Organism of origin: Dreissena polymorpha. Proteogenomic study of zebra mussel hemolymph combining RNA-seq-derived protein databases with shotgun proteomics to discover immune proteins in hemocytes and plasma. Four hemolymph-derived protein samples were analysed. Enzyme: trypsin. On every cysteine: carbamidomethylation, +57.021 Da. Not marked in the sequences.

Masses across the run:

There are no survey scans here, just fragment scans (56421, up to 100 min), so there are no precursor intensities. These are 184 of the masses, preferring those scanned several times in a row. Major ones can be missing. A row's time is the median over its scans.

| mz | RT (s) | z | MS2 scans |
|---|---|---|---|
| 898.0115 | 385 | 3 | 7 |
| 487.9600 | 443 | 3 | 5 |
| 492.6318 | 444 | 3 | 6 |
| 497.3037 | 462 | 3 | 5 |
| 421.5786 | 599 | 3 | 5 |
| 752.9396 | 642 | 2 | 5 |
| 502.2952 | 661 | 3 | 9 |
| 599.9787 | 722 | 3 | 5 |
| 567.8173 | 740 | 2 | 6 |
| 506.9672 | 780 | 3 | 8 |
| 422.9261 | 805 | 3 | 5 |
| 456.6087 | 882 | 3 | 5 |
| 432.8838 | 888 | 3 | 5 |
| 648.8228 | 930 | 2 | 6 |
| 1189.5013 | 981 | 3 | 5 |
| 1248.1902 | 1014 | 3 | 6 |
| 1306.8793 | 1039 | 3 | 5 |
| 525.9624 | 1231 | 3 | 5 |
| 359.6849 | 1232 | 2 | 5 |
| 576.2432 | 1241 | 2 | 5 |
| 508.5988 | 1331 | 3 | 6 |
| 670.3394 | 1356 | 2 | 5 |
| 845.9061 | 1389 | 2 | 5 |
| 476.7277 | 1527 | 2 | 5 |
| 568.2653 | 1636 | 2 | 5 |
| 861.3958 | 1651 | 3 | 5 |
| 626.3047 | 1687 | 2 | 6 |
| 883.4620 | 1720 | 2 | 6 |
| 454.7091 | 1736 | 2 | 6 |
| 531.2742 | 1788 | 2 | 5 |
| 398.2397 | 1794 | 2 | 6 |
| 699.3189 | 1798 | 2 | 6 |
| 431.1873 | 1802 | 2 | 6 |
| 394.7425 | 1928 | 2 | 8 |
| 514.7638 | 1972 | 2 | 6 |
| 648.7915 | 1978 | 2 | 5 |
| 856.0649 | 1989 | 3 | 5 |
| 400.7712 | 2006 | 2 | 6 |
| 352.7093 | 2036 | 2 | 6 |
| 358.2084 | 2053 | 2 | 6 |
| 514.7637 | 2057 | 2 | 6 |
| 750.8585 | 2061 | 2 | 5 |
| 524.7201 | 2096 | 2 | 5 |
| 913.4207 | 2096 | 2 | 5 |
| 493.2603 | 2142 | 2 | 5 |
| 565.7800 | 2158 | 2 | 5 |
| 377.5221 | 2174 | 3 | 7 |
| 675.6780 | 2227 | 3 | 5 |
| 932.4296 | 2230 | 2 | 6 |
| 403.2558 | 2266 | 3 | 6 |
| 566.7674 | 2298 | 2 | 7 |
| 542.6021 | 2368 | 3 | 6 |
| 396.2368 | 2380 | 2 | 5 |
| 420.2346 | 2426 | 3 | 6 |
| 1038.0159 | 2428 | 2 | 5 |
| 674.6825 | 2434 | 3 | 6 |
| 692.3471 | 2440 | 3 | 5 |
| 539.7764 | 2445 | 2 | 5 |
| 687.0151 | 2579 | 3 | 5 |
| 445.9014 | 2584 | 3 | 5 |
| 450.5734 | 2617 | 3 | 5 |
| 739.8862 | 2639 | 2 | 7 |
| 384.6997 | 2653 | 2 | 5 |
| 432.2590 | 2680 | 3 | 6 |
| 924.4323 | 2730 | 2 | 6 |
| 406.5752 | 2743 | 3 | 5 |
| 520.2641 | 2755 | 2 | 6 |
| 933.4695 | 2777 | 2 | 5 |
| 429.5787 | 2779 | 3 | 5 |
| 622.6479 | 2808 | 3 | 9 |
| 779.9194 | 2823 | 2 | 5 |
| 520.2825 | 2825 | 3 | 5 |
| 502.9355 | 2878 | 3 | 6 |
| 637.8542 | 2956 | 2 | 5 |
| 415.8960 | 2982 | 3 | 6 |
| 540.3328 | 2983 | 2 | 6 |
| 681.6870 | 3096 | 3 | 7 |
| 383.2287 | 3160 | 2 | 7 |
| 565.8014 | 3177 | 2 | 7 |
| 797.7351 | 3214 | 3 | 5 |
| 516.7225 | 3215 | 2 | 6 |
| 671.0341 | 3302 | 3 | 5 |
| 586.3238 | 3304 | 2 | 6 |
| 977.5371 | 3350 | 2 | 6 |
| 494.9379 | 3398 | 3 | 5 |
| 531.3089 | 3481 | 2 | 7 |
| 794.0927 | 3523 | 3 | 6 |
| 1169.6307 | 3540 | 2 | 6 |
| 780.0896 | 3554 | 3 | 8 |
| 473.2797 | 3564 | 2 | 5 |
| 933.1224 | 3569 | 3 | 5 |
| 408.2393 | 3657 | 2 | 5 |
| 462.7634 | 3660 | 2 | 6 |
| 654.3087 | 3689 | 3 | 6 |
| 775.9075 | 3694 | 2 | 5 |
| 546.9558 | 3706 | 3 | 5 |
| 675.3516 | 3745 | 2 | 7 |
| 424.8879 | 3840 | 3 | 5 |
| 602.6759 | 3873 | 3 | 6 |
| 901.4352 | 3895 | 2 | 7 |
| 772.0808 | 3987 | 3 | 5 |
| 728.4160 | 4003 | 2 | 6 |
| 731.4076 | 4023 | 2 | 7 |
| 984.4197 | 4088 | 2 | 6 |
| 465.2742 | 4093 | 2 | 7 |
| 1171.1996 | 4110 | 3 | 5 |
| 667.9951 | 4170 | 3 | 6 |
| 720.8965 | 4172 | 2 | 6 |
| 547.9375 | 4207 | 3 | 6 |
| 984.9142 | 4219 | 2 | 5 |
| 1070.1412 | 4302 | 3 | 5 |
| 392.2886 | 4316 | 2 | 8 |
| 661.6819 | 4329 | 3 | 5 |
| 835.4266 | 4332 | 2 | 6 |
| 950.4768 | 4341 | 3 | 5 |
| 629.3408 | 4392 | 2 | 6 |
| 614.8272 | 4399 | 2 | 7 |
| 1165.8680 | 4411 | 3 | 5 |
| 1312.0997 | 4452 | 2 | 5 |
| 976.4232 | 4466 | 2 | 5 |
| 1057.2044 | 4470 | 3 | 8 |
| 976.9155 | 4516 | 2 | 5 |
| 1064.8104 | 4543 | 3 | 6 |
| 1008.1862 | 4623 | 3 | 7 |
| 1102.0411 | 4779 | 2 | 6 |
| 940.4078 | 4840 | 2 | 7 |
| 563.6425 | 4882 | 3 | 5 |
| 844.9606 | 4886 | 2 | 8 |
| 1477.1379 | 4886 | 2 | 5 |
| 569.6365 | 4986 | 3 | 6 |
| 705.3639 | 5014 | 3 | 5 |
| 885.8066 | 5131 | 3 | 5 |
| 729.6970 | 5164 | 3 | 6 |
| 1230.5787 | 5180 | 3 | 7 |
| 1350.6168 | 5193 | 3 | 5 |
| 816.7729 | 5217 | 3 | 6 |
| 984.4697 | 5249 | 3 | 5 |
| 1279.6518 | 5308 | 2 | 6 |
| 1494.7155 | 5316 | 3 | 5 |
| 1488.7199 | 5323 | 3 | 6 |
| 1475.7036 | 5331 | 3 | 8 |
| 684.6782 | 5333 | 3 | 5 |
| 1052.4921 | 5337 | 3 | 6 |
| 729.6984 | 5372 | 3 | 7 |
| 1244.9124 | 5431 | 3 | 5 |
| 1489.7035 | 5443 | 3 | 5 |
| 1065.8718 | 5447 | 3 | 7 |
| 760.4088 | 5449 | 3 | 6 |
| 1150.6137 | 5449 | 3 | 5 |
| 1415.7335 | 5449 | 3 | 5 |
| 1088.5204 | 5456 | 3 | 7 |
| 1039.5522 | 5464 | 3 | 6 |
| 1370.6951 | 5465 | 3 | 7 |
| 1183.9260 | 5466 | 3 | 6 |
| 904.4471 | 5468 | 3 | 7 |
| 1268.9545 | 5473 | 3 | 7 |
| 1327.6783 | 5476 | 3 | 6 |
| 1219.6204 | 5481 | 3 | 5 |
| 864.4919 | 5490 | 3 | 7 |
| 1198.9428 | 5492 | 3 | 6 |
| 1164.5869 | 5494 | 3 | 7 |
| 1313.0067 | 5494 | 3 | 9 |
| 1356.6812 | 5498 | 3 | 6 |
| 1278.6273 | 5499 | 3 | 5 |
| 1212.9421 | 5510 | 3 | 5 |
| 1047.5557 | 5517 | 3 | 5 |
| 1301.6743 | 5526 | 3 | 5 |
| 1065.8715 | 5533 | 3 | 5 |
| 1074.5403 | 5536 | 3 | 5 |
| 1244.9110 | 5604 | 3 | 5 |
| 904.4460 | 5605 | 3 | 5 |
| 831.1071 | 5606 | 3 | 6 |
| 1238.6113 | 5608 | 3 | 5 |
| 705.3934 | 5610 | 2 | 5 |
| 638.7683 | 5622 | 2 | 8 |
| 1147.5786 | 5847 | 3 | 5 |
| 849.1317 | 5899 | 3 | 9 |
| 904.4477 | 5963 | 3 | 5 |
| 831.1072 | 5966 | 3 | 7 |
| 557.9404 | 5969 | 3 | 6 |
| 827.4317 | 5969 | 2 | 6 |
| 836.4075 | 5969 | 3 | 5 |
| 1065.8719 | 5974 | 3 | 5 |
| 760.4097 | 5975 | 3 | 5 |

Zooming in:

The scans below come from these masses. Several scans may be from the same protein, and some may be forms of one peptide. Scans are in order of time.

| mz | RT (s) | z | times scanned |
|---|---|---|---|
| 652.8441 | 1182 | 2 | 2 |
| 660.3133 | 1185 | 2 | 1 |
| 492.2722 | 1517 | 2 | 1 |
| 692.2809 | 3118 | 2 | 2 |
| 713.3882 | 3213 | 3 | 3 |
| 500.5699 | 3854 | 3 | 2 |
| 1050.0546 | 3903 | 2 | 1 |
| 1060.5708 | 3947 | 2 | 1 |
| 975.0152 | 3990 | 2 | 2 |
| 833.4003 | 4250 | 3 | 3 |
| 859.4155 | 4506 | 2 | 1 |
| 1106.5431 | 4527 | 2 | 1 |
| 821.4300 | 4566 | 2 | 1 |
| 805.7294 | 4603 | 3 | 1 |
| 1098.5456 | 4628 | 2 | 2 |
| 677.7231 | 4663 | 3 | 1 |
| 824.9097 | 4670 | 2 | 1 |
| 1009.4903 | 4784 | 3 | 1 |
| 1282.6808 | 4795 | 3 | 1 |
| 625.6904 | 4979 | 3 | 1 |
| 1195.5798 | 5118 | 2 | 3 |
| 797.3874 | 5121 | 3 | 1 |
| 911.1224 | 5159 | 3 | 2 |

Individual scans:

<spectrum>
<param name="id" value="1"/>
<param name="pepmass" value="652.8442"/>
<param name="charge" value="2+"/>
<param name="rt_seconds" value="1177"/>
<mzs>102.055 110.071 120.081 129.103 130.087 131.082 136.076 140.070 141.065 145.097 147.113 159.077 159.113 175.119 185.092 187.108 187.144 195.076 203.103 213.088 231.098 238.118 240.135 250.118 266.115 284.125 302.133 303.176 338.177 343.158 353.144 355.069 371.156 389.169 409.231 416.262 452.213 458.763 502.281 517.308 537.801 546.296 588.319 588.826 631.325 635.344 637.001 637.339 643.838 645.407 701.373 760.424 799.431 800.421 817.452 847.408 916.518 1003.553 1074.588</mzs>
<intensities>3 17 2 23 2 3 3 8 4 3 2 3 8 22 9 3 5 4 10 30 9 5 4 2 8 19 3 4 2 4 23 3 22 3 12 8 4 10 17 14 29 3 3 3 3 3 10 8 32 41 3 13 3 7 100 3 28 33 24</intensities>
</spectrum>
Assignment: ETASVGDKTIQR 99%
Fragment annotation: 175.119 -> y1; 303.176 -> y2; 416.262 -> y3; 517.308 -> y4; 645.407 -> y5; 760.424 -> y6; 817.452 -> y7; 409.231 -> y7^2; 916.518 -> y8; 458.763 -> y8^2; 1003.553 -> y9; 502.281 -> y9^2; 1074.588 -> y10; 537.801 -> y10^2; 588.319 -> y11^2; 231.098 -> b2; 302.133 -> b3; 389.169 -> b4; 799.431 -> y7-H2O; 800.421 -> y7-NH3; 213.088 -> b2-H2O; 284.125 -> b3-H2O; 371.156 -> b4-H2O; 102.055 -> a1; 203.103 -> a2; 643.838 -> parent-H2O^2; 131.082 -> int(AS-CO); 141.065 -> int(AS-H2O); 159.077 -> int(AS); 159.113 -> int(SV-CO); 187.108 -> int(SV)

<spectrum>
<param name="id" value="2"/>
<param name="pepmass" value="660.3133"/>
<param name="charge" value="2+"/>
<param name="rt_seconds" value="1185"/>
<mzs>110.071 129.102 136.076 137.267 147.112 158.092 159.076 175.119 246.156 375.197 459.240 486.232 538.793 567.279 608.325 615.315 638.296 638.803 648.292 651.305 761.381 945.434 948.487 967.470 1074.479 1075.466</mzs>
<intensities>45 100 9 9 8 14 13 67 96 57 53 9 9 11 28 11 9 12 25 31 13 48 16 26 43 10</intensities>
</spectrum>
Assignment: GETDRLGTDEAR 99%
Fragment annotation: 175.119 -> y1; 246.156 -> y2; 375.197 -> y3; 648.292 -> y6; 761.381 -> y7; 459.240 -> y8^2; 567.279 -> y10^2; 945.434 -> b9; 1074.479 -> b10; 158.092 -> y1-NH3; 159.076 -> a2; 651.305 -> parent-H2O^2

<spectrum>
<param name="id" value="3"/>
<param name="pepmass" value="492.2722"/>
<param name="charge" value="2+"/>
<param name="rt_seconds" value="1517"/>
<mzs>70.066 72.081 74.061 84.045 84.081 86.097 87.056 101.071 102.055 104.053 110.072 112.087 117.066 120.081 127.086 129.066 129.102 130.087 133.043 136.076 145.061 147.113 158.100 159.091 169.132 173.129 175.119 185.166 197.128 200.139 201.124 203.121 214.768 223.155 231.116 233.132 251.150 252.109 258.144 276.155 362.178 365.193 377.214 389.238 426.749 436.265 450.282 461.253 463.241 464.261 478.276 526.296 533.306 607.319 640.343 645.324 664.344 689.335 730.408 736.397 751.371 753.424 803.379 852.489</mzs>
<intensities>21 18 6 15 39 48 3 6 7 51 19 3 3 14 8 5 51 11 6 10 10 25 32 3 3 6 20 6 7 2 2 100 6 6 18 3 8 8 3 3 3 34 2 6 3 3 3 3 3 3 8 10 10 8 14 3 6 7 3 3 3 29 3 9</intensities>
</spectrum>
Assignment: MVINHIEK 99%
Fragment annotation: 147.113 -> y1; 276.155 -> y2; 389.238 -> y3; 526.296 -> y4; 640.343 -> y5; 753.424 -> y6; 377.214 -> y6^2; 852.489 -> y7; 426.749 -> y7^2; 231.116 -> b2; 129.102 -> y1-H2O; 130.087 -> y1-NH3; 258.144 -> y2-H2O; 736.397 -> y6-NH3; 203.121 -> a2; 223.155 -> int(HI-CO); 251.150 -> int(HI); 252.109 -> int(NH); 365.193 -> int(INH); 464.261 -> int(VINH); 478.276 -> int(INHI); 72.081 -> imm. V; 84.045 -> imm. E-H2O; 84.081 -> imm. K-NH3; 86.097 -> imm. L/I; 87.056 -> imm. N; 102.055 -> imm. E; 104.053 -> imm. M; 110.072 -> imm. H

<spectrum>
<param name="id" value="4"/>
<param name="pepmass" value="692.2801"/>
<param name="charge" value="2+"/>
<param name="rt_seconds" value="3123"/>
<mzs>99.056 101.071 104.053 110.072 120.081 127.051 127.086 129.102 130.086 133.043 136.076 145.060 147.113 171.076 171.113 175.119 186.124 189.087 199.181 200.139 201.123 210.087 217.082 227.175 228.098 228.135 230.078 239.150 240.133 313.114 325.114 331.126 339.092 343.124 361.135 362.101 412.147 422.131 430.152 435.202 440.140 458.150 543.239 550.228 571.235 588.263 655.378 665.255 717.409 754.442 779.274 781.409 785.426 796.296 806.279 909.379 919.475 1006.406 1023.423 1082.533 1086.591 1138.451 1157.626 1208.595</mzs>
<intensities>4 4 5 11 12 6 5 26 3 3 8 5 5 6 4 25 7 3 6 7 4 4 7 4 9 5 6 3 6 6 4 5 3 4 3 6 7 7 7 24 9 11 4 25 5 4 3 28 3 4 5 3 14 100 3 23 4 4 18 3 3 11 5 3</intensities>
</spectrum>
Assignment: GSTDNIMDDMER 99%
Fragment annotation: 175.119 -> y1; 435.202 -> y3; 550.228 -> y4; 665.255 -> y5; 796.296 -> y6; 909.379 -> y7; 1023.423 -> y8; 1138.451 -> y9; 145.060 -> b2; 361.135 -> b4; 588.263 -> b6; 779.274 -> y6-NH3; 127.051 -> b2-H2O; 228.098 -> b3-H2O; 343.124 -> b4-H2O; 458.150 -> b5-NH3; 571.235 -> b6-NH3; 171.076 -> int(ST-H2O); 189.087 -> int(ST); 200.139 -> int(NI-CO); 217.082 -> int(TD); 228.135 -> int(NI); 230.078 -> int(DN); 313.114 -> int(TDN-H2O); 331.126 -> int(TDN); 362.101 -> int(MDD); 104.053 -> imm. M

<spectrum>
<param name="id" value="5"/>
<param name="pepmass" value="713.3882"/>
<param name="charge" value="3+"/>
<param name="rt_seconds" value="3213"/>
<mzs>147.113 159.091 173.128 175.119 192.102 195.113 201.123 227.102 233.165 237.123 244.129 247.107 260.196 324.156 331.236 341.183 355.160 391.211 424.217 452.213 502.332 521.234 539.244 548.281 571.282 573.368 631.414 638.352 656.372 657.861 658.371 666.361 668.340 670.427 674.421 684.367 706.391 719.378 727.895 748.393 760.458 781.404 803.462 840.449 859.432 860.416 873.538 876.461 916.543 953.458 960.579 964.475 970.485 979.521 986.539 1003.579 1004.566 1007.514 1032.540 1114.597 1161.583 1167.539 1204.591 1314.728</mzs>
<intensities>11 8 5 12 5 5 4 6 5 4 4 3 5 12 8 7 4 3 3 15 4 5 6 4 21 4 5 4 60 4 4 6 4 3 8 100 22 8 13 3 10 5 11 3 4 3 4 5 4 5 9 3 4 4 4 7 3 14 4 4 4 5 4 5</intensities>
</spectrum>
Assignment: EREVGIPPEQSLETAK[+43.0058]AIK 90%
Fragment annotation: 147.113 -> y1; 260.196 -> y2; 331.236 -> y3; 502.332 -> y4; 573.368 -> y5; 674.421 -> y6; 803.462 -> y7; 916.543 -> y8; 1003.579 -> y9; 727.895 -> y13^2; 571.282 -> b5; 684.367 -> b6; 391.211 -> b7^2; 1007.514 -> b9; 1114.597 -> y10-NH3; 719.378 -> y13-NH3^2; 666.361 -> b6-H2O; 1204.591 -> b11-H2O; 656.372 -> a6; 979.521 -> a9; 173.128 -> int(SL-CO); 195.113 -> int(PP); 201.123 -> int(SL); 227.102 -> int(PE); 324.156 -> int(PPE); 355.160 -> int(PEQ); 452.213 -> int(PPEQ); 539.244 -> int(PPEQS)

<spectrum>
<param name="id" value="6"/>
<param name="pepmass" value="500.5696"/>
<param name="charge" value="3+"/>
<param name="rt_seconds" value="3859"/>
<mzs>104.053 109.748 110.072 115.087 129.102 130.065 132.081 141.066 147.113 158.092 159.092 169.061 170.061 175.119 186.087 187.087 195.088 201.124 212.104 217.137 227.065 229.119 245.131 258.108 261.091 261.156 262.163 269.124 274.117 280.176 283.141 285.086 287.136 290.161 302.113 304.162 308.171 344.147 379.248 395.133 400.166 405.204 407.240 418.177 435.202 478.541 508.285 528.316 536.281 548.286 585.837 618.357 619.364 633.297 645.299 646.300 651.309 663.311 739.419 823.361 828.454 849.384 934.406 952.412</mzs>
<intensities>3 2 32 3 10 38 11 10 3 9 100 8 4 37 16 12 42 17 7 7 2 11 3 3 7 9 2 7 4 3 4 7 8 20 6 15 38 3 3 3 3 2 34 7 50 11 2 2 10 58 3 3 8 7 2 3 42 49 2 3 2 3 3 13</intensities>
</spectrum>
Assignment: HGIVEDWDLMER 99%
Fragment annotation: 175.119 -> y1; 304.162 -> y2; 435.202 -> y3; 548.286 -> y4; 663.311 -> y5; 849.384 -> y6; 195.088 -> b2; 308.171 -> b3; 407.240 -> b4; 536.281 -> b5; 651.309 -> b6; 952.412 -> b8; 158.092 -> y1-NH3; 287.136 -> y2-NH3; 418.177 -> y3-NH3; 645.299 -> y5-H2O; 290.161 -> b3-H2O; 633.297 -> b6-H2O; 934.406 -> b8-H2O; 280.176 -> a3; 379.248 -> a4; 508.285 -> a5; 201.124 -> int(VE-CO); 217.137 -> int(LM-CO); 229.119 -> int(VE); 245.131 -> int(LM); 261.091 -> int(ME); 274.117 -> int(DW-CO); 302.113 -> int(DW); 344.147 -> int(VED); 104.053 -> imm. M; 110.072 -> imm. H; 159.092 -> imm. W

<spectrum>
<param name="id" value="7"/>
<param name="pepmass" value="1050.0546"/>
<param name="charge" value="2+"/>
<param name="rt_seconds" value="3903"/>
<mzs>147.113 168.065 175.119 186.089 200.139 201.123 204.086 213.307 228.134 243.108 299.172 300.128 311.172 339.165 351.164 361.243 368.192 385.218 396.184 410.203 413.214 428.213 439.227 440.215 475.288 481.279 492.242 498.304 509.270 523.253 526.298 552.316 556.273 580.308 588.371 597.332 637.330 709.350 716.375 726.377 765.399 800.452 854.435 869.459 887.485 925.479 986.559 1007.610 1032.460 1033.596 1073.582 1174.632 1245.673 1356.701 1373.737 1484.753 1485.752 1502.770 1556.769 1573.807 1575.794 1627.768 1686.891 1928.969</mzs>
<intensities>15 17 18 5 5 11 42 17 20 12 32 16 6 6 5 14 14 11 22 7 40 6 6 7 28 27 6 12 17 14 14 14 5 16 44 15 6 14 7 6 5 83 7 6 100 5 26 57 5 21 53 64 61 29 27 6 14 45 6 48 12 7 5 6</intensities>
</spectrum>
Assignment: LGQNLAEQATSVSPDLNTIK 99%
Fragment annotation: 147.113 -> y1; 361.243 -> y3; 475.288 -> y4; 588.371 -> y5; 800.452 -> y7; 887.485 -> y8; 986.559 -> y9; 1073.582 -> y10; 1174.632 -> y11; 1245.673 -> y12; 1373.737 -> y13; 1502.770 -> y14; 1573.807 -> y15; 1686.891 -> y16; 299.172 -> b3; 413.214 -> b4; 526.298 -> b5; 597.332 -> b6; 726.377 -> b7; 854.435 -> b8; 925.479 -> b9; 1356.701 -> y13-NH3; 1484.753 -> y14-H2O; 1485.752 -> y14-NH3; 1556.769 -> y15-NH3; 396.184 -> b4-NH3; 509.270 -> b5-NH3; 580.308 -> b6-NH3; 709.350 -> b7-NH3; 385.218 -> a4; 498.304 -> a5; 186.089 -> int(GQ); 200.139 -> int(NL-CO); 228.134 -> int(NL); 243.108 -> int(QN); 300.128 -> int(GQN); 428.213 -> int(NLAE); 440.215 -> int(PDLN)

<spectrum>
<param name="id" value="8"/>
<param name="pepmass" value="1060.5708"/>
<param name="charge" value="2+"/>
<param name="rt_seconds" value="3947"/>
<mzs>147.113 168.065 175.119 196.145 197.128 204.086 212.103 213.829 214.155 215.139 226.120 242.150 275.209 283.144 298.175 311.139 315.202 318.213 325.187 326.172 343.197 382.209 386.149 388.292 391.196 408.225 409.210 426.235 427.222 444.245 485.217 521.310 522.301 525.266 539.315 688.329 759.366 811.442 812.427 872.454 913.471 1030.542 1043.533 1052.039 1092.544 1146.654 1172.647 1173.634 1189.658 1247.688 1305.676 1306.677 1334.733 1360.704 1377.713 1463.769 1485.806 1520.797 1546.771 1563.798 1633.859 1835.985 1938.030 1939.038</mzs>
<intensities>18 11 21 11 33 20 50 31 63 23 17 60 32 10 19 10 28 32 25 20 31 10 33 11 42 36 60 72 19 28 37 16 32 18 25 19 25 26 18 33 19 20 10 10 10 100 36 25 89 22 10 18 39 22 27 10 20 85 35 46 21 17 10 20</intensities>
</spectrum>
Assignment: unidentified

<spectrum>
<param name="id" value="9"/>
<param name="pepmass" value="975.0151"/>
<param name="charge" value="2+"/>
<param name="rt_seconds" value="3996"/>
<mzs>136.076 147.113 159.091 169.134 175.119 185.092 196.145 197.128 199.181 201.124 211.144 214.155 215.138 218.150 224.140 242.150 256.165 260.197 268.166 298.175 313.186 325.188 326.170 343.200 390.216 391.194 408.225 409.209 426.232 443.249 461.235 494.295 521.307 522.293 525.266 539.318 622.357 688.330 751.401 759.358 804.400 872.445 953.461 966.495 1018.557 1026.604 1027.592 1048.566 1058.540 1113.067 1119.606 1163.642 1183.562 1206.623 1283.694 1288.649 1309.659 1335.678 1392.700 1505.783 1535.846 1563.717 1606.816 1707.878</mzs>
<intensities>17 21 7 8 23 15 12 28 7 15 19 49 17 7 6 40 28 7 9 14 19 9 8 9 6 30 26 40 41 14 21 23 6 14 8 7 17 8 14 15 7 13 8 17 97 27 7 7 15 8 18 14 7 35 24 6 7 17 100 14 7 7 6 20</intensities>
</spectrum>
Assignment: QITTIGESTPGLEQYAIK 99%
Fragment annotation: 147.113 -> y1; 260.197 -> y2; 494.295 -> y4; 622.357 -> y5; 751.401 -> y6; 1018.557 -> y9; 1119.606 -> y10; 1335.678 -> y12; 1392.700 -> y13; 1505.783 -> y14; 1707.878 -> y16; 242.150 -> b2; 343.200 -> b3; 224.140 -> b2-H2O; 325.188 -> b3-H2O; 326.170 -> b3-NH3; 426.232 -> b4-H2O; 539.318 -> b5-H2O; 1309.659 -> b13-H2O; 214.155 -> a2; 966.495 -> parent-NH3^2; 197.128 -> int(IT-H2O); 215.138 -> int(IT); 268.166 -> int(PGL); 525.266 -> int(PGLEQ); 688.330 -> int(PGLEQY); 136.076 -> imm. Y

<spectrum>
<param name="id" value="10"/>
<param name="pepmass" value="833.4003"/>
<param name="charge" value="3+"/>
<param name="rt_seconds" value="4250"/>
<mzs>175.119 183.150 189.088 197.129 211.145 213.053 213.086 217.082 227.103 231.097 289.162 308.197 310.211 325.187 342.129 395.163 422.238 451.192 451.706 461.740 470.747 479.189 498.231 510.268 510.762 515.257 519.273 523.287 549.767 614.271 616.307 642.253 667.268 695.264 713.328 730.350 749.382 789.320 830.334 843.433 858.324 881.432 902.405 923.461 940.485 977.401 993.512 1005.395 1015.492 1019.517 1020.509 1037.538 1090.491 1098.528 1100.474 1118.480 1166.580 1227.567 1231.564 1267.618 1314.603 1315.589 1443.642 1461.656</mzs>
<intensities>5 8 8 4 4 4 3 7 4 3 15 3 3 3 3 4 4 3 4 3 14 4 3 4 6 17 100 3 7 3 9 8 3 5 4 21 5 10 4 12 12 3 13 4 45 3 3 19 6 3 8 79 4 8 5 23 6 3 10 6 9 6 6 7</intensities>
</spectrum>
Assignment: SEPEDHYFLLTEPPLNTPENR 99%
Fragment annotation: 175.119 -> y1; 289.162 -> y2; 515.257 -> y4; 616.307 -> y5; 730.350 -> y6; 843.433 -> y7; 940.485 -> y8; 470.747 -> y8^2; 1037.538 -> y9; 519.273 -> y9^2; 1166.580 -> y10; 1267.618 -> y11; 217.082 -> b2; 695.264 -> b6; 858.324 -> b7; 1005.395 -> b8; 1118.480 -> b9; 1231.564 -> b10; 1461.656 -> b12; 498.231 -> y4-NH3; 713.328 -> y6-NH3; 923.461 -> y8-NH3; 461.740 -> y8-H2O^2; 1020.509 -> y9-NH3; 510.268 -> y9-H2O^2; 510.762 -> y9-NH3^2; 1100.474 -> b9-H2O; 1314.603 -> b11-H2O; 1443.642 -> b12-H2O; 189.088 -> a2; 667.268 -> a6; 830.334 -> a7; 977.401 -> a8; 1090.491 -> a9; 183.150 -> int(PL-CO); 211.145 -> int(PL); 213.086 -> int(TE-H2O); 227.103 -> int(EP); 231.097 -> int(TE); 308.197 -> int(PPL); 325.187 -> int(PLN); 342.129 -> int(PED); 422.238 -> int(PPLN); 479.189 -> int(PEDH); 523.287 -> int(PPLNT); 642.253 -> int(PEDHY); 789.320 -> int(PEDHYF)

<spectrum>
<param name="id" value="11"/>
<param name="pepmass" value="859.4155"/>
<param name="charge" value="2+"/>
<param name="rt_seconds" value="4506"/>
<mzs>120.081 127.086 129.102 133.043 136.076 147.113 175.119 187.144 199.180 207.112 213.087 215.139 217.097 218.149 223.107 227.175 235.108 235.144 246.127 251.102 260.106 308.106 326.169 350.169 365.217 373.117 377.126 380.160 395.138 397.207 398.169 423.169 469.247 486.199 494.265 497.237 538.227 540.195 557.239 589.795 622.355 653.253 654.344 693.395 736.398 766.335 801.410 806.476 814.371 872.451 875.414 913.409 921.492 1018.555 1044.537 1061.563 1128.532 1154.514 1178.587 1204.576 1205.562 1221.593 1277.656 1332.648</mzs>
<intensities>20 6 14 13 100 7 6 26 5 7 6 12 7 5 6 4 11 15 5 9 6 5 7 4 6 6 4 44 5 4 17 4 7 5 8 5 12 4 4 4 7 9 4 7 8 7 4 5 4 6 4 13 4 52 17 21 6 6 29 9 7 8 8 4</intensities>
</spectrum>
Assignment: none found

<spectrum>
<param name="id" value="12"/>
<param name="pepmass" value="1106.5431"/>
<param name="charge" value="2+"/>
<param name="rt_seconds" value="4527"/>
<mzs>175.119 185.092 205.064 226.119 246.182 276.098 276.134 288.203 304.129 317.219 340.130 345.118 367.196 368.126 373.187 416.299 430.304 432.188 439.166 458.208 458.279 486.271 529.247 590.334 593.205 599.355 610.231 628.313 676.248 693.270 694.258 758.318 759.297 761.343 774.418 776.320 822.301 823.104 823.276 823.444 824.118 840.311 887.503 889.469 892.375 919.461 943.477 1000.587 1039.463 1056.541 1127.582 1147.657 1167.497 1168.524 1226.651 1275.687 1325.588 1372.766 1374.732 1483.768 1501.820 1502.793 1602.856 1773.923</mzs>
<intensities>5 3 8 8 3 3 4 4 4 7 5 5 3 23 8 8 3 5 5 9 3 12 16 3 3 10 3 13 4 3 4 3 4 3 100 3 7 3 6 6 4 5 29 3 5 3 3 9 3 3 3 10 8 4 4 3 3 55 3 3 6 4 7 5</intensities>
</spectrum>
Assignment: M[+15.9949]GYAGNTEPQFIIPSCIAVK 99%
Fragment annotation: 246.182 -> y2; 317.219 -> y3; 430.304 -> y4; 590.334 -> y5; 774.418 -> y7; 887.503 -> y8; 1000.587 -> y9; 1147.657 -> y10; 1372.766 -> y12; 1501.820 -> y13; 1602.856 -> y14; 1773.923 -> y16; 205.064 -> b2; 368.126 -> b3; 439.166 -> b4; 610.231 -> b6; 1325.588 -> b12; 304.129 -> b3-CH4SO; 432.188 -> b5-CH4SO; 593.205 -> b6-NH3; 693.270 -> b7-H2O; 694.258 -> b7-NH3; 776.320 -> b8-CH4SO; 822.301 -> b8-H2O; 340.130 -> a3; 185.092 -> int(PS); 226.119 -> int(PQ); 276.134 -> int(QF); 373.187 -> int(PQF); 458.208 -> int(IPSC); 486.271 -> int(PQFI); 529.247 -> int(PSCIA); 599.355 -> int(PQFII); 628.313 -> int(PSCIAV)

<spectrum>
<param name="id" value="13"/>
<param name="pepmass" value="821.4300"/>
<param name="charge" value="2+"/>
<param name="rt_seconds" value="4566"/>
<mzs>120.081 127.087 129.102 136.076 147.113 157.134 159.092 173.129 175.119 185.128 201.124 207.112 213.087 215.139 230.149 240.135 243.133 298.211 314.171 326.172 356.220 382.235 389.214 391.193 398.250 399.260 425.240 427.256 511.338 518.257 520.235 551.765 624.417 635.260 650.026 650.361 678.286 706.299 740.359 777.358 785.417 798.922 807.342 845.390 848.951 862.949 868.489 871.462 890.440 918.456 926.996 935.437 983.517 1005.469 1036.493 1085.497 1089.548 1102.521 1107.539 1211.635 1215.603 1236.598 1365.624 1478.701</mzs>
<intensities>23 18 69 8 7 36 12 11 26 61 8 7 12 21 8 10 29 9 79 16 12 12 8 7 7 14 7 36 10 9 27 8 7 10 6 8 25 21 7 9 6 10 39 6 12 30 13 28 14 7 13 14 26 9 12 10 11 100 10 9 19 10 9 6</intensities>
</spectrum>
Assignment: ALEILPDLVCENQK 99%
Fragment annotation: 147.113 -> y1; 389.214 -> y3; 518.257 -> y4; 678.286 -> y5; 777.358 -> y6; 890.440 -> y7; 1005.469 -> y8; 1102.521 -> y9; 551.765 -> y9^2; 1215.603 -> y10; 185.128 -> b2; 314.171 -> b3; 427.256 -> b4; 129.102 -> y1-H2O; 1085.497 -> y9-NH3; 157.134 -> a2; 399.260 -> a4; 326.172 -> int(LPD); 356.220 -> int(LEI); 425.240 -> int(PDLV)

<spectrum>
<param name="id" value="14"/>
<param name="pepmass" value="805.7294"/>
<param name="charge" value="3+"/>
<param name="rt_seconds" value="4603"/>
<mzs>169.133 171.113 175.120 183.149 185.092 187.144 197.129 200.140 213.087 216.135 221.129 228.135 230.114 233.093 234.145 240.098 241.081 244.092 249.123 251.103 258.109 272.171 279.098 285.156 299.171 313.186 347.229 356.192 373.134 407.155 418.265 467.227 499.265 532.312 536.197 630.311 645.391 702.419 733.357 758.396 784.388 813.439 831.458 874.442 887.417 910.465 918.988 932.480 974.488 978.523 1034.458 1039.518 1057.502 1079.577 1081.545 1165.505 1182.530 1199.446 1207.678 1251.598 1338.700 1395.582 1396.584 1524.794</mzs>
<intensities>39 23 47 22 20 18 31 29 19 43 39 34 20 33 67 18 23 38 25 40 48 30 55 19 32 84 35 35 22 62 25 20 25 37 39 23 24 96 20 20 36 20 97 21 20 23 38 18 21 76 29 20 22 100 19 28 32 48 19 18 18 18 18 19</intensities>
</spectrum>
Assignment: YDQEPSKWMK[+43.0058]TFEGLNAISK 55%; else YDQEPSK[+43.0058]WMKTFEGLNAISK 30%
The site of the modification is ambiguous.
Fragment annotation (top candidate): 234.145 -> y2; 347.229 -> y3; 418.265 -> y4; 532.312 -> y5; 645.391 -> y6; 702.419 -> y7; 831.458 -> y8; 978.523 -> y9; 1079.577 -> y10; 784.388 -> y13^2; 279.098 -> b2; 407.155 -> b3; 536.197 -> b4; 1034.458 -> b8; 1165.505 -> b9; 216.135 -> y2-H2O; 813.439 -> y8-H2O; 251.103 -> a2; 171.113 -> int(GL); 185.092 -> int(PS); 200.140 -> int(LN-CO); 221.129 -> int(TF-CO); 228.135 -> int(LN); 230.114 -> int(QE-CO); 240.098 -> int(QE-H2O); 244.092 -> int(DQ); 249.123 -> int(TF); 258.109 -> int(QE); 285.156 -> int(GLN); 299.171 -> int(LNA); 313.186 -> int(PSK); 356.192 -> int(GLNA); 373.134 -> int(DQE); 499.265 -> int(PSKW); 630.311 -> int(PSKWM)

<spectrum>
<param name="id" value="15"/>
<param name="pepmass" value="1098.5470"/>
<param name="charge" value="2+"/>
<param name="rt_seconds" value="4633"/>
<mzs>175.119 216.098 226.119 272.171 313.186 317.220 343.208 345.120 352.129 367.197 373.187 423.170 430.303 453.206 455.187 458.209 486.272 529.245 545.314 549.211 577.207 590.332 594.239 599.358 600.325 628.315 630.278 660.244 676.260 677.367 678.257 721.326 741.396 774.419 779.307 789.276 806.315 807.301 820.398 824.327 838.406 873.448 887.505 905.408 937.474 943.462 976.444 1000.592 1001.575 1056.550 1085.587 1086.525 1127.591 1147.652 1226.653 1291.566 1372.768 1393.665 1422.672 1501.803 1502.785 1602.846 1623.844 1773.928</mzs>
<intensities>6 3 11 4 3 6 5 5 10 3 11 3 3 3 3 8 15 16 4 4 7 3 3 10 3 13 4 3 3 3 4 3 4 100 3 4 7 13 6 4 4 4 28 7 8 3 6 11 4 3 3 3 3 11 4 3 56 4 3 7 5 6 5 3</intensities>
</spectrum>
Compared with scan 12, the neutral mass is about 15.99 Da lighter. The peaks in common include that scan's y7, y8, y9, y10, y12, y13, y14 and y16. Shifted by that mass: that scan's b3 to 352.129, b4 to 423.170, b6 to 594.239.
Assignment: MGYAGNTEPQFIIPSCIAVK 99%
Fragment annotation: 317.220 -> y3; 430.303 -> y4; 590.332 -> y5; 677.367 -> y6; 774.419 -> y7; 887.505 -> y8; 1000.592 -> y9; 1147.652 -> y10; 1372.768 -> y12; 1501.803 -> y13; 1602.846 -> y14; 1773.928 -> y16; 352.129 -> b3; 423.170 -> b4; 594.239 -> b6; 824.327 -> b8; 1422.672 -> b13; 577.207 -> b6-NH3; 678.257 -> b7-NH3; 806.315 -> b8-H2O; 807.301 -> b8-NH3; 1291.566 -> b12-H2O; 216.098 -> int(NT); 226.119 -> int(PQ); 373.187 -> int(PQF); 458.209 -> int(IPSC); 486.272 -> int(PQFI); 529.245 -> int(PSCIA); 599.358 -> int(PQFII); 628.315 -> int(PSCIAV)

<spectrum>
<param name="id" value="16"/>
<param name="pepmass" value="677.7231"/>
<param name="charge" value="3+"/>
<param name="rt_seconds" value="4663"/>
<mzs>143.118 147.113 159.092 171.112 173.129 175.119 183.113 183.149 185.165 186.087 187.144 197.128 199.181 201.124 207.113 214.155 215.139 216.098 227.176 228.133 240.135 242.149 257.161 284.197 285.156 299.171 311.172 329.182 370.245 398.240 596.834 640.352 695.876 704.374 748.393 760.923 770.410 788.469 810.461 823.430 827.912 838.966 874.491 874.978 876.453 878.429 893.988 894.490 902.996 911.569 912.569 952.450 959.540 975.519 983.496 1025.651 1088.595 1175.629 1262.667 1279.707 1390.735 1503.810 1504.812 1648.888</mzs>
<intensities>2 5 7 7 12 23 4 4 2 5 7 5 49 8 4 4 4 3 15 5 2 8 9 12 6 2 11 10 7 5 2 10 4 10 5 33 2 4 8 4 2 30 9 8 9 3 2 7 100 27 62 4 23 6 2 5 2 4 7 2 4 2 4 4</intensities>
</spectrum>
Assignment: ILGAGVLQSSLVQGMVFRR 99%
Fragment annotation: 175.119 -> y1; 596.834 -> y10^2; 1279.707 -> y11; 640.352 -> y11^2; 704.374 -> y12^2; 760.923 -> y13^2; 810.461 -> y14^2; 838.966 -> y15^2; 874.491 -> y16^2; 902.996 -> y17^2; 959.540 -> y18^2; 227.176 -> b2; 284.197 -> b3; 748.393 -> y6-NH3; 876.453 -> y7-NH3; 975.519 -> y8-NH3; 1088.595 -> y9-NH3; 1175.629 -> y10-NH3; 1262.667 -> y11-NH3; 1390.735 -> y12-NH3; 1503.810 -> y13-NH3; 893.988 -> y17-H2O^2; 894.490 -> y17-NH3^2; 199.181 -> a2; 143.118 -> int(LG-CO); 171.112 -> int(LG); 173.129 -> int(SL-CO); 183.113 -> int(SL-H2O); 186.087 -> int(QG); 201.124 -> int(SL); 214.155 -> int(LQ-CO); 216.098 -> int(QS); 228.133 -> int(VQ); 242.149 -> int(LQ); 285.156 -> int(VQG); 299.171 -> int(LGAG); 311.172 -> int(LQS-H2O); 329.182 -> int(LQS); 398.240 -> int(GVLQ)

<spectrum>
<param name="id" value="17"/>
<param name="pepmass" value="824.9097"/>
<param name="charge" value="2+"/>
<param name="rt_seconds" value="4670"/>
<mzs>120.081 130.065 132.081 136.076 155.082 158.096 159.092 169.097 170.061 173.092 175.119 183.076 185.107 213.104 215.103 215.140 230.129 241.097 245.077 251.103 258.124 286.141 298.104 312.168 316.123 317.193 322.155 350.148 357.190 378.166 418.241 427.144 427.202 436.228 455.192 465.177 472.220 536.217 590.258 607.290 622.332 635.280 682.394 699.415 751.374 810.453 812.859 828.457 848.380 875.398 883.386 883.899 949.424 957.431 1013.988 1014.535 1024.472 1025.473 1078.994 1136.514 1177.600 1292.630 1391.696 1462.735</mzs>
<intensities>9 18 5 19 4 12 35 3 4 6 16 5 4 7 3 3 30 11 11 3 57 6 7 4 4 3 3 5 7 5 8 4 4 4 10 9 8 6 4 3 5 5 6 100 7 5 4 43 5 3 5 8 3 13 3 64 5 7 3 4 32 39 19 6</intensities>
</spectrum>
Assignment: WAVDYWEPAITAAR 99%
Fragment annotation: 175.119 -> y1; 317.193 -> y3; 418.241 -> y4; 699.415 -> y7; 828.457 -> y8; 1014.535 -> y9; 1177.600 -> y10; 1292.630 -> y11; 1391.696 -> y12; 1462.735 -> y13; 258.124 -> b2; 357.190 -> b3; 472.220 -> b4; 635.280 -> b5; 682.394 -> y7-NH3; 810.453 -> y8-H2O; 230.129 -> a2; 607.290 -> a5; 155.082 -> int(TA-H2O); 169.097 -> int(PA); 173.092 -> int(TA); 215.103 -> int(VD); 215.140 -> int(IT); 286.141 -> int(AVD); 322.155 -> int(YW-CO); 350.148 -> int(YW); 378.166 -> int(VDY); 465.177 -> int(DYW); 136.076 -> imm. Y; 159.092 -> imm. W

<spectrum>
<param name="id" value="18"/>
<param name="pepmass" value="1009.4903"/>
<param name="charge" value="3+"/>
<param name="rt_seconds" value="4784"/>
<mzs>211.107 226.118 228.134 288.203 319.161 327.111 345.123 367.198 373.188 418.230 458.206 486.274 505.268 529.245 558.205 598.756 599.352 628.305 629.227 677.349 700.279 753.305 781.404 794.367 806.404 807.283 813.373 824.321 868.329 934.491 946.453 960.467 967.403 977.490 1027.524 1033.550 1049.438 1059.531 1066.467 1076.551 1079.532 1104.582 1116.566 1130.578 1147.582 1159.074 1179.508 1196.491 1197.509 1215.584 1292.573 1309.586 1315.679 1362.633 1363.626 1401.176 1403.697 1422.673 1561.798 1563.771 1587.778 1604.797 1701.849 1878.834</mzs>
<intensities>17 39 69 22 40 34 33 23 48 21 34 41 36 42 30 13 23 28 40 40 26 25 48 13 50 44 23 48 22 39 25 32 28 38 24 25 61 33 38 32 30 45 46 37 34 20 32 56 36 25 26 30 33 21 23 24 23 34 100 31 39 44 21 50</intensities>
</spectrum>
Assignment: MGYAGNTEPQFIIPSCIAVK[+43.0058]ETASVGDK 40%
Fragment annotation: 319.161 -> y3; 418.230 -> y4; 505.268 -> y5; 677.349 -> y7; 806.404 -> y8; 977.490 -> y9; 1076.551 -> y10; 1147.582 -> y11; 1604.797 -> y15; 824.321 -> b8; 1049.438 -> b10; 1196.491 -> b11; 1309.586 -> b12; 1422.673 -> b13; 960.467 -> y9-NH3; 1059.531 -> y10-NH3; 1130.578 -> y11-NH3; 1403.697 -> y13-NH3; 1587.778 -> y15-NH3; 807.283 -> b8-NH3; 1292.573 -> b12-NH3; 327.111 -> int(PSC-H2O); 345.123 -> int(PSC); 373.188 -> int(PQF); 458.206 -> int(IPSC); 486.274 -> int(PQFI); 529.245 -> int(PSCIA); 599.352 -> int(PQFII)

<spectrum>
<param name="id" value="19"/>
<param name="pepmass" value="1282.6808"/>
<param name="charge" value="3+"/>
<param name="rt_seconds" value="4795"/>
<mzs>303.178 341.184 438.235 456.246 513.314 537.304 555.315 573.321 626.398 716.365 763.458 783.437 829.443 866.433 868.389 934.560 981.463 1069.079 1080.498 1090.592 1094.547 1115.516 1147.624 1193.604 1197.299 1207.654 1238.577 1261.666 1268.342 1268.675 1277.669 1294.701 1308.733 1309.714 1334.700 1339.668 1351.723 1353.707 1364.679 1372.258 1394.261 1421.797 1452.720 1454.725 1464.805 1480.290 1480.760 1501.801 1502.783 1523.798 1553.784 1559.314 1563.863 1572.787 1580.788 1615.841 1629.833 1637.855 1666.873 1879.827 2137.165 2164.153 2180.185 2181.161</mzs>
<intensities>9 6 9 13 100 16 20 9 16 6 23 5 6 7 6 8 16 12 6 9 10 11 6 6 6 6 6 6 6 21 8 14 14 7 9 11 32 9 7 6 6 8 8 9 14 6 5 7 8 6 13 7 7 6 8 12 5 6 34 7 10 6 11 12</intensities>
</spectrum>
Assignment: TLTGTVIDSGDGVTHVIPVAEGYVIGSCIK[+43.0058]HIPIAGR 40%
Fragment annotation: 303.178 -> y3; 513.314 -> y5; 626.398 -> y6; 763.458 -> y7; 934.560 -> y8; 1207.654 -> y10; 1294.701 -> y11; 1351.723 -> y12; 1464.805 -> y13; 1563.863 -> y14; 2180.185 -> y20; 1090.592 -> y20^2; 1580.788 -> y30^2; 573.321 -> b6; 1454.725 -> b15; 1553.784 -> b16; 1666.873 -> b17; 1277.669 -> y11-NH3; 1334.700 -> y12-NH3; 456.246 -> b5-H2O; 555.315 -> b6-H2O; 783.437 -> b8-H2O

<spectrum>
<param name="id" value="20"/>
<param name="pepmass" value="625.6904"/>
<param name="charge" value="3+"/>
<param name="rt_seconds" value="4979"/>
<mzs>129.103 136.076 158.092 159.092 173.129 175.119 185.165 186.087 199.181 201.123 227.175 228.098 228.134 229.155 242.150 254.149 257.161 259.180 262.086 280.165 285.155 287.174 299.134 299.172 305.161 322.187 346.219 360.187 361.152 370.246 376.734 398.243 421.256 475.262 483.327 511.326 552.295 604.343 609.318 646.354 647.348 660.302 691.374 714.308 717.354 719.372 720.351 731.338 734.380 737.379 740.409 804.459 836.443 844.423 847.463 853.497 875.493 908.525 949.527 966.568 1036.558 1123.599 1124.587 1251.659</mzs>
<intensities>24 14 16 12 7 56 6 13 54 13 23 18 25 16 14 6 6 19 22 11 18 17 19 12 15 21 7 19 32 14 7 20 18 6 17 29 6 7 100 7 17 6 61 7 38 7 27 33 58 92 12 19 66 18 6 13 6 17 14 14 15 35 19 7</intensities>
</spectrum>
Against scan 16, the neutral mass is about 156.10 Da lighter. The peaks in common include that scan's b2 and y1. Moved by the same mass: scan 16's y11 to 1123.599 (y10 here).
Assignment: ILGAGVLQSSLVQGMVFR 99%
Fragment annotation: 175.119 -> y1; 322.187 -> y2; 421.256 -> y3; 552.295 -> y4; 609.318 -> y5; 305.161 -> y5^2; 737.379 -> y6; 836.443 -> y7; 949.527 -> y8; 475.262 -> y8^2; 1036.558 -> y9; 1123.599 -> y10; 1251.659 -> y11; 227.175 -> b2; 511.326 -> b6; 158.092 -> y1-NH3; 720.351 -> y6-NH3; 908.525 -> b10-H2O; 199.181 -> a2; 483.327 -> a6; 173.129 -> int(SL-CO); 186.087 -> int(QG); 201.123 -> int(SL); 228.134 -> int(VQ); 242.150 -> int(LQ); 285.155 -> int(VQG); 299.172 -> int(LGAG); 398.243 -> int(GVLQ)

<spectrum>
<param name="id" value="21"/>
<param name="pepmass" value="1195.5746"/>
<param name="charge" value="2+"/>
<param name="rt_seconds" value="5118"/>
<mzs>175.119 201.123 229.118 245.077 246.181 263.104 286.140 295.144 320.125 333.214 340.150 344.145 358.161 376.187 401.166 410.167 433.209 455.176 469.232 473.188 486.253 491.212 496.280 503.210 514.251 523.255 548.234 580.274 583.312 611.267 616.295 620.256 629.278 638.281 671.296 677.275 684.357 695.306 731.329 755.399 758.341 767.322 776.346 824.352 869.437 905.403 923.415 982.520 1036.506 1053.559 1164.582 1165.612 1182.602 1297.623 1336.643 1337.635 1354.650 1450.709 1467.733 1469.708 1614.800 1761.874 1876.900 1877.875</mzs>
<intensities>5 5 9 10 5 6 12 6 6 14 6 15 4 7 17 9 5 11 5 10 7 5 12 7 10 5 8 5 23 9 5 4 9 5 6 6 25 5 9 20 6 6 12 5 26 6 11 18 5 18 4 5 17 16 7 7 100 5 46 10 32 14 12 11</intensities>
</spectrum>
Assignment: GVEDLDFFIGDEALNATSYSVK 99%
Fragment annotation: 246.181 -> y2; 333.214 -> y3; 496.280 -> y4; 583.312 -> y5; 684.357 -> y6; 755.399 -> y7; 869.437 -> y8; 982.520 -> y9; 1053.559 -> y10; 1182.602 -> y11; 1297.623 -> y12; 1354.650 -> y13; 1467.733 -> y14; 1614.800 -> y15; 1761.874 -> y16; 1876.900 -> y17; 286.140 -> b3; 401.166 -> b4; 514.251 -> b5; 629.278 -> b6; 776.346 -> b7; 923.415 -> b8; 1036.506 -> b9; 1164.582 -> y11-H2O; 1336.643 -> y13-H2O; 1337.635 -> y13-NH3; 1450.709 -> y14-NH3; 611.267 -> b6-H2O; 758.341 -> b7-H2O; 905.403 -> b8-H2O; 486.253 -> a5; 201.123 -> int(VE-CO); 229.118 -> int(VE); 245.077 -> int(ED); 263.104 -> int(DF); 295.144 -> int(FF); 340.150 -> int(EDL-H2O); 344.145 -> int(VED); 358.161 -> int(EDL); 376.187 -> int(LDF); 433.209 -> int(FIGD); 473.188 -> int(EDLD); 491.212 -> int(DLDF); 523.255 -> int(LDFF)

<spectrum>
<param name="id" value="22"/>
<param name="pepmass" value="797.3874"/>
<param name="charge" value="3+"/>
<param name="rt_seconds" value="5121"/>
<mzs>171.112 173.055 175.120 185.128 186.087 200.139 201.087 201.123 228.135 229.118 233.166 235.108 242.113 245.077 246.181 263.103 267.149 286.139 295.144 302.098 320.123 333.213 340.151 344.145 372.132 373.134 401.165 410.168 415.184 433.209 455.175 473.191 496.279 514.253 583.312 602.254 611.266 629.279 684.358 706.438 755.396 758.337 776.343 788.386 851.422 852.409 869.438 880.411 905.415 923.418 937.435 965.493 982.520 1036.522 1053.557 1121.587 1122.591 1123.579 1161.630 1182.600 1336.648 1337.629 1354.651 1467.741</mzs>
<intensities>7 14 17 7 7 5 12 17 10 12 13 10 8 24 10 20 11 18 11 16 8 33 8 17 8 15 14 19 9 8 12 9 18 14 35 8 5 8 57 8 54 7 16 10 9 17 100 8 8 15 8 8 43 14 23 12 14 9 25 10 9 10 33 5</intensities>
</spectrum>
The same neutral mass as scan 21, in a different charge state and at about the same time. Recurring here: scan 21's y6, y7, y8, y9, y10, y11, y13 and y14.
Assignment: GVEDLDFFIGDEALNATSYSVK 99%
Fragment annotation: 246.181 -> y2; 333.213 -> y3; 496.279 -> y4; 583.312 -> y5; 684.358 -> y6; 755.396 -> y7; 869.438 -> y8; 982.520 -> y9; 1053.557 -> y10; 1182.600 -> y11; 1354.651 -> y13; 1467.741 -> y14; 286.139 -> b3; 401.165 -> b4; 514.253 -> b5; 629.279 -> b6; 776.343 -> b7; 923.418 -> b8; 851.422 -> y8-H2O; 852.409 -> y8-NH3; 965.493 -> y9-NH3; 1036.522 -> y10-NH3; 1336.648 -> y13-H2O; 1337.629 -> y13-NH3; 611.266 -> b6-H2O; 758.337 -> b7-H2O; 905.415 -> b8-H2O; 171.112 -> int(IG); 173.055 -> int(GD); 185.128 -> int(AL); 186.087 -> int(NA); 200.139 -> int(LN-CO); 201.087 -> int(EA); 201.123 -> int(VE-CO); 228.135 -> int(LN); 229.118 -> int(VE); 235.108 -> int(DF-CO); 245.077 -> int(ED); 263.103 -> int(DF); 267.149 -> int(FF-CO); 295.144 -> int(FF); 302.098 -> int(GDE); 344.145 -> int(VED); 373.134 -> int(GDEA); 415.184 -> int(IGDE); 433.209 -> int(FIGD); 473.191 -> int(EDLD)

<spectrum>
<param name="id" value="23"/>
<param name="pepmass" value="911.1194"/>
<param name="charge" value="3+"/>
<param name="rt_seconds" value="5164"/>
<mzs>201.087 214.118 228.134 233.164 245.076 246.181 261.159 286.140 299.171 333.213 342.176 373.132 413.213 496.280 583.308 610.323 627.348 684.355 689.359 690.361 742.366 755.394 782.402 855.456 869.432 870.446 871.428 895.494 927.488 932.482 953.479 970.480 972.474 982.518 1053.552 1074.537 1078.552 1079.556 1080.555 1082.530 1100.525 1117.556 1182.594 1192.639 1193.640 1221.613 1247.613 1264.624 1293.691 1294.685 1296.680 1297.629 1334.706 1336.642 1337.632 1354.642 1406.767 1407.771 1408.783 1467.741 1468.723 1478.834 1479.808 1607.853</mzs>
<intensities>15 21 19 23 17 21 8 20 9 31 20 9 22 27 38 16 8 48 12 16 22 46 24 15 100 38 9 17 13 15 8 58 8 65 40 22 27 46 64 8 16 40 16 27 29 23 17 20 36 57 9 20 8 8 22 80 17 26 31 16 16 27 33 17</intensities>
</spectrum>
Assignment: LGK[+43.0058]GVEDLDFFIGDEALNATSYSVK 50%; else [+43.0058]-LGKGVEDLDFFIGDEALNATSYSVK 25%
The site of the modification is ambiguous.
Fragment annotation (top candidate): 246.181 -> y2; 333.213 -> y3; 496.280 -> y4; 583.308 -> y5; 684.355 -> y6; 755.394 -> y7; 869.432 -> y8; 982.518 -> y9; 1053.552 -> y10; 1182.594 -> y11; 1297.629 -> y12; 1354.642 -> y13; 1467.741 -> y14; 627.348 -> b6; 742.366 -> b7; 855.456 -> b8; 970.480 -> b9; 1117.556 -> b10; 1264.624 -> b11; 689.359 -> b12^2; 1336.642 -> y13-H2O; 1337.632 -> y13-NH3; 610.323 -> b6-NH3; 1100.525 -> b10-NH3; 1247.613 -> b11-NH3; 201.087 -> int(EA); 228.134 -> int(LN); 233.164 -> int(FI-CO); 245.076 -> int(ED); 261.159 -> int(FI); 286.140 -> int(GVE); 299.171 -> int(ALN); 373.132 -> int(GDEA)

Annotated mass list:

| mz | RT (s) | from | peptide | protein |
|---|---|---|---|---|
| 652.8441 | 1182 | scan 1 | ETASVGDKTIQR | Actin-related protein 3 (A0A9D4C722) |
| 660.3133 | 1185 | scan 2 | GETDRLGTDEAR | Arpin (A0A9D4R299) |
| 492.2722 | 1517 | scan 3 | MVINHIEK | T-complex protein 1 subunit theta (A0A9D4I0I3) |
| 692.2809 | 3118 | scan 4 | GSTDNIMDDMER | T-complex protein 1 subunit theta (A0A9D4I0I3) |
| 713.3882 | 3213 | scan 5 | EREVGIPPEQSLETAK[+43.0058]AIK | Actin-related protein 3 (A0A9D4C722) |
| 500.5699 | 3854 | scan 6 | HGIVEDWDLMER | Actin-related protein 3 (A0A9D4C722) |
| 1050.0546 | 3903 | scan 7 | LGQNLAEQATSVSPDLNTIK | ubiquitinyl hydrolase 1 (A0A9D4GCV2) |
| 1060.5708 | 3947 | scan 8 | no label | - |
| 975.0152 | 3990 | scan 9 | QITTIGESTPGLEQYAIK | T-complex protein 1 subunit theta (A0A9D4I0I3) |
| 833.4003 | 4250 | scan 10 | SEPEDHYFLLTEPPLNTPENR | Actin-related protein 3 (A0A9D4C722) |
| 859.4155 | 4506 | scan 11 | no label | - |
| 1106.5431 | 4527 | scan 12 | M[+15.9949]GYAGNTEPQFIIPSCIAVK | Actin-related protein 3 (A0A9D4C722) |
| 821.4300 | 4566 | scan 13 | ALEILPDLVCENQK | T-complex protein 1 subunit theta (A0A9D4I0I3) |
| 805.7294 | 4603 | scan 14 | YDQEPSKWMK[+43.0058]TFEGLNAISK (site uncertain) | Actin-related protein 3 (A0A9D4C722) |
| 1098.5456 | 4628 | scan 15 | MGYAGNTEPQFIIPSCIAVK | Actin-related protein 3 (A0A9D4C722) |
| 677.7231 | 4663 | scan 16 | ILGAGVLQSSLVQGMVFRR | T-complex protein 1 subunit theta (A0A9D4I0I3) |
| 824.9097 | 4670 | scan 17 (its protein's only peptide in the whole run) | WAVDYWEPAITAAR | Uncharacterized protein (A0A9D4CT79) (rests on one peptide) |
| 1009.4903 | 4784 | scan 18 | MGYAGNTEPQFIIPSCIAVK[+43.0058]ETASVGDK (only a guess) | Actin-related protein 3 (A0A9D4C722), if the peptide is right |
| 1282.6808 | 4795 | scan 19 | TLTGTVIDSGDGVTHVIPVAEGYVIGSCIK[+43.0058]HIPIAGR (only a guess) | Actin-related protein 3 (A0A9D4C722), if the peptide is right |
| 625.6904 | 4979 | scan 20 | ILGAGVLQSSLVQGMVFR | T-complex protein 1 subunit theta (A0A9D4I0I3) |
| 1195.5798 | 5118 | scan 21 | GVEDLDFFIGDEALNATSYSVK | Actin-related protein 3 (A0A9D4C722) |
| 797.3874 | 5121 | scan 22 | GVEDLDFFIGDEALNATSYSVK | Actin-related protein 3 (A0A9D4C722) |
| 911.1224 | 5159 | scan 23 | LGK[+43.0058]GVEDLDFFIGDEALNATSYSVK (only a guess) | Actin-related protein 3 (A0A9D4C722), if the peptide is right |

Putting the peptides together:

- Scans 1, 5, 6, 10, 12, 14, 15, 21 and 22: 7 peptides of Actin-related protein 3 (DPMN_061012, A0A9D4C722). These scans cover residues 19-50, 54-75, 80-91, 103-123, 210-228 and 245-264 of its 418 residues. Scans 18, 19 and 23 may belong here too.
- Scans 3, 4, 9, 13, 16 and 20: 6 peptides of T-complex protein 1 subunit theta (DPMN_046421, A0A9D4I0I3). These scans cover residues 1-8, 85-98, 153-171, 325-336 and 368-385 of its 492 residues.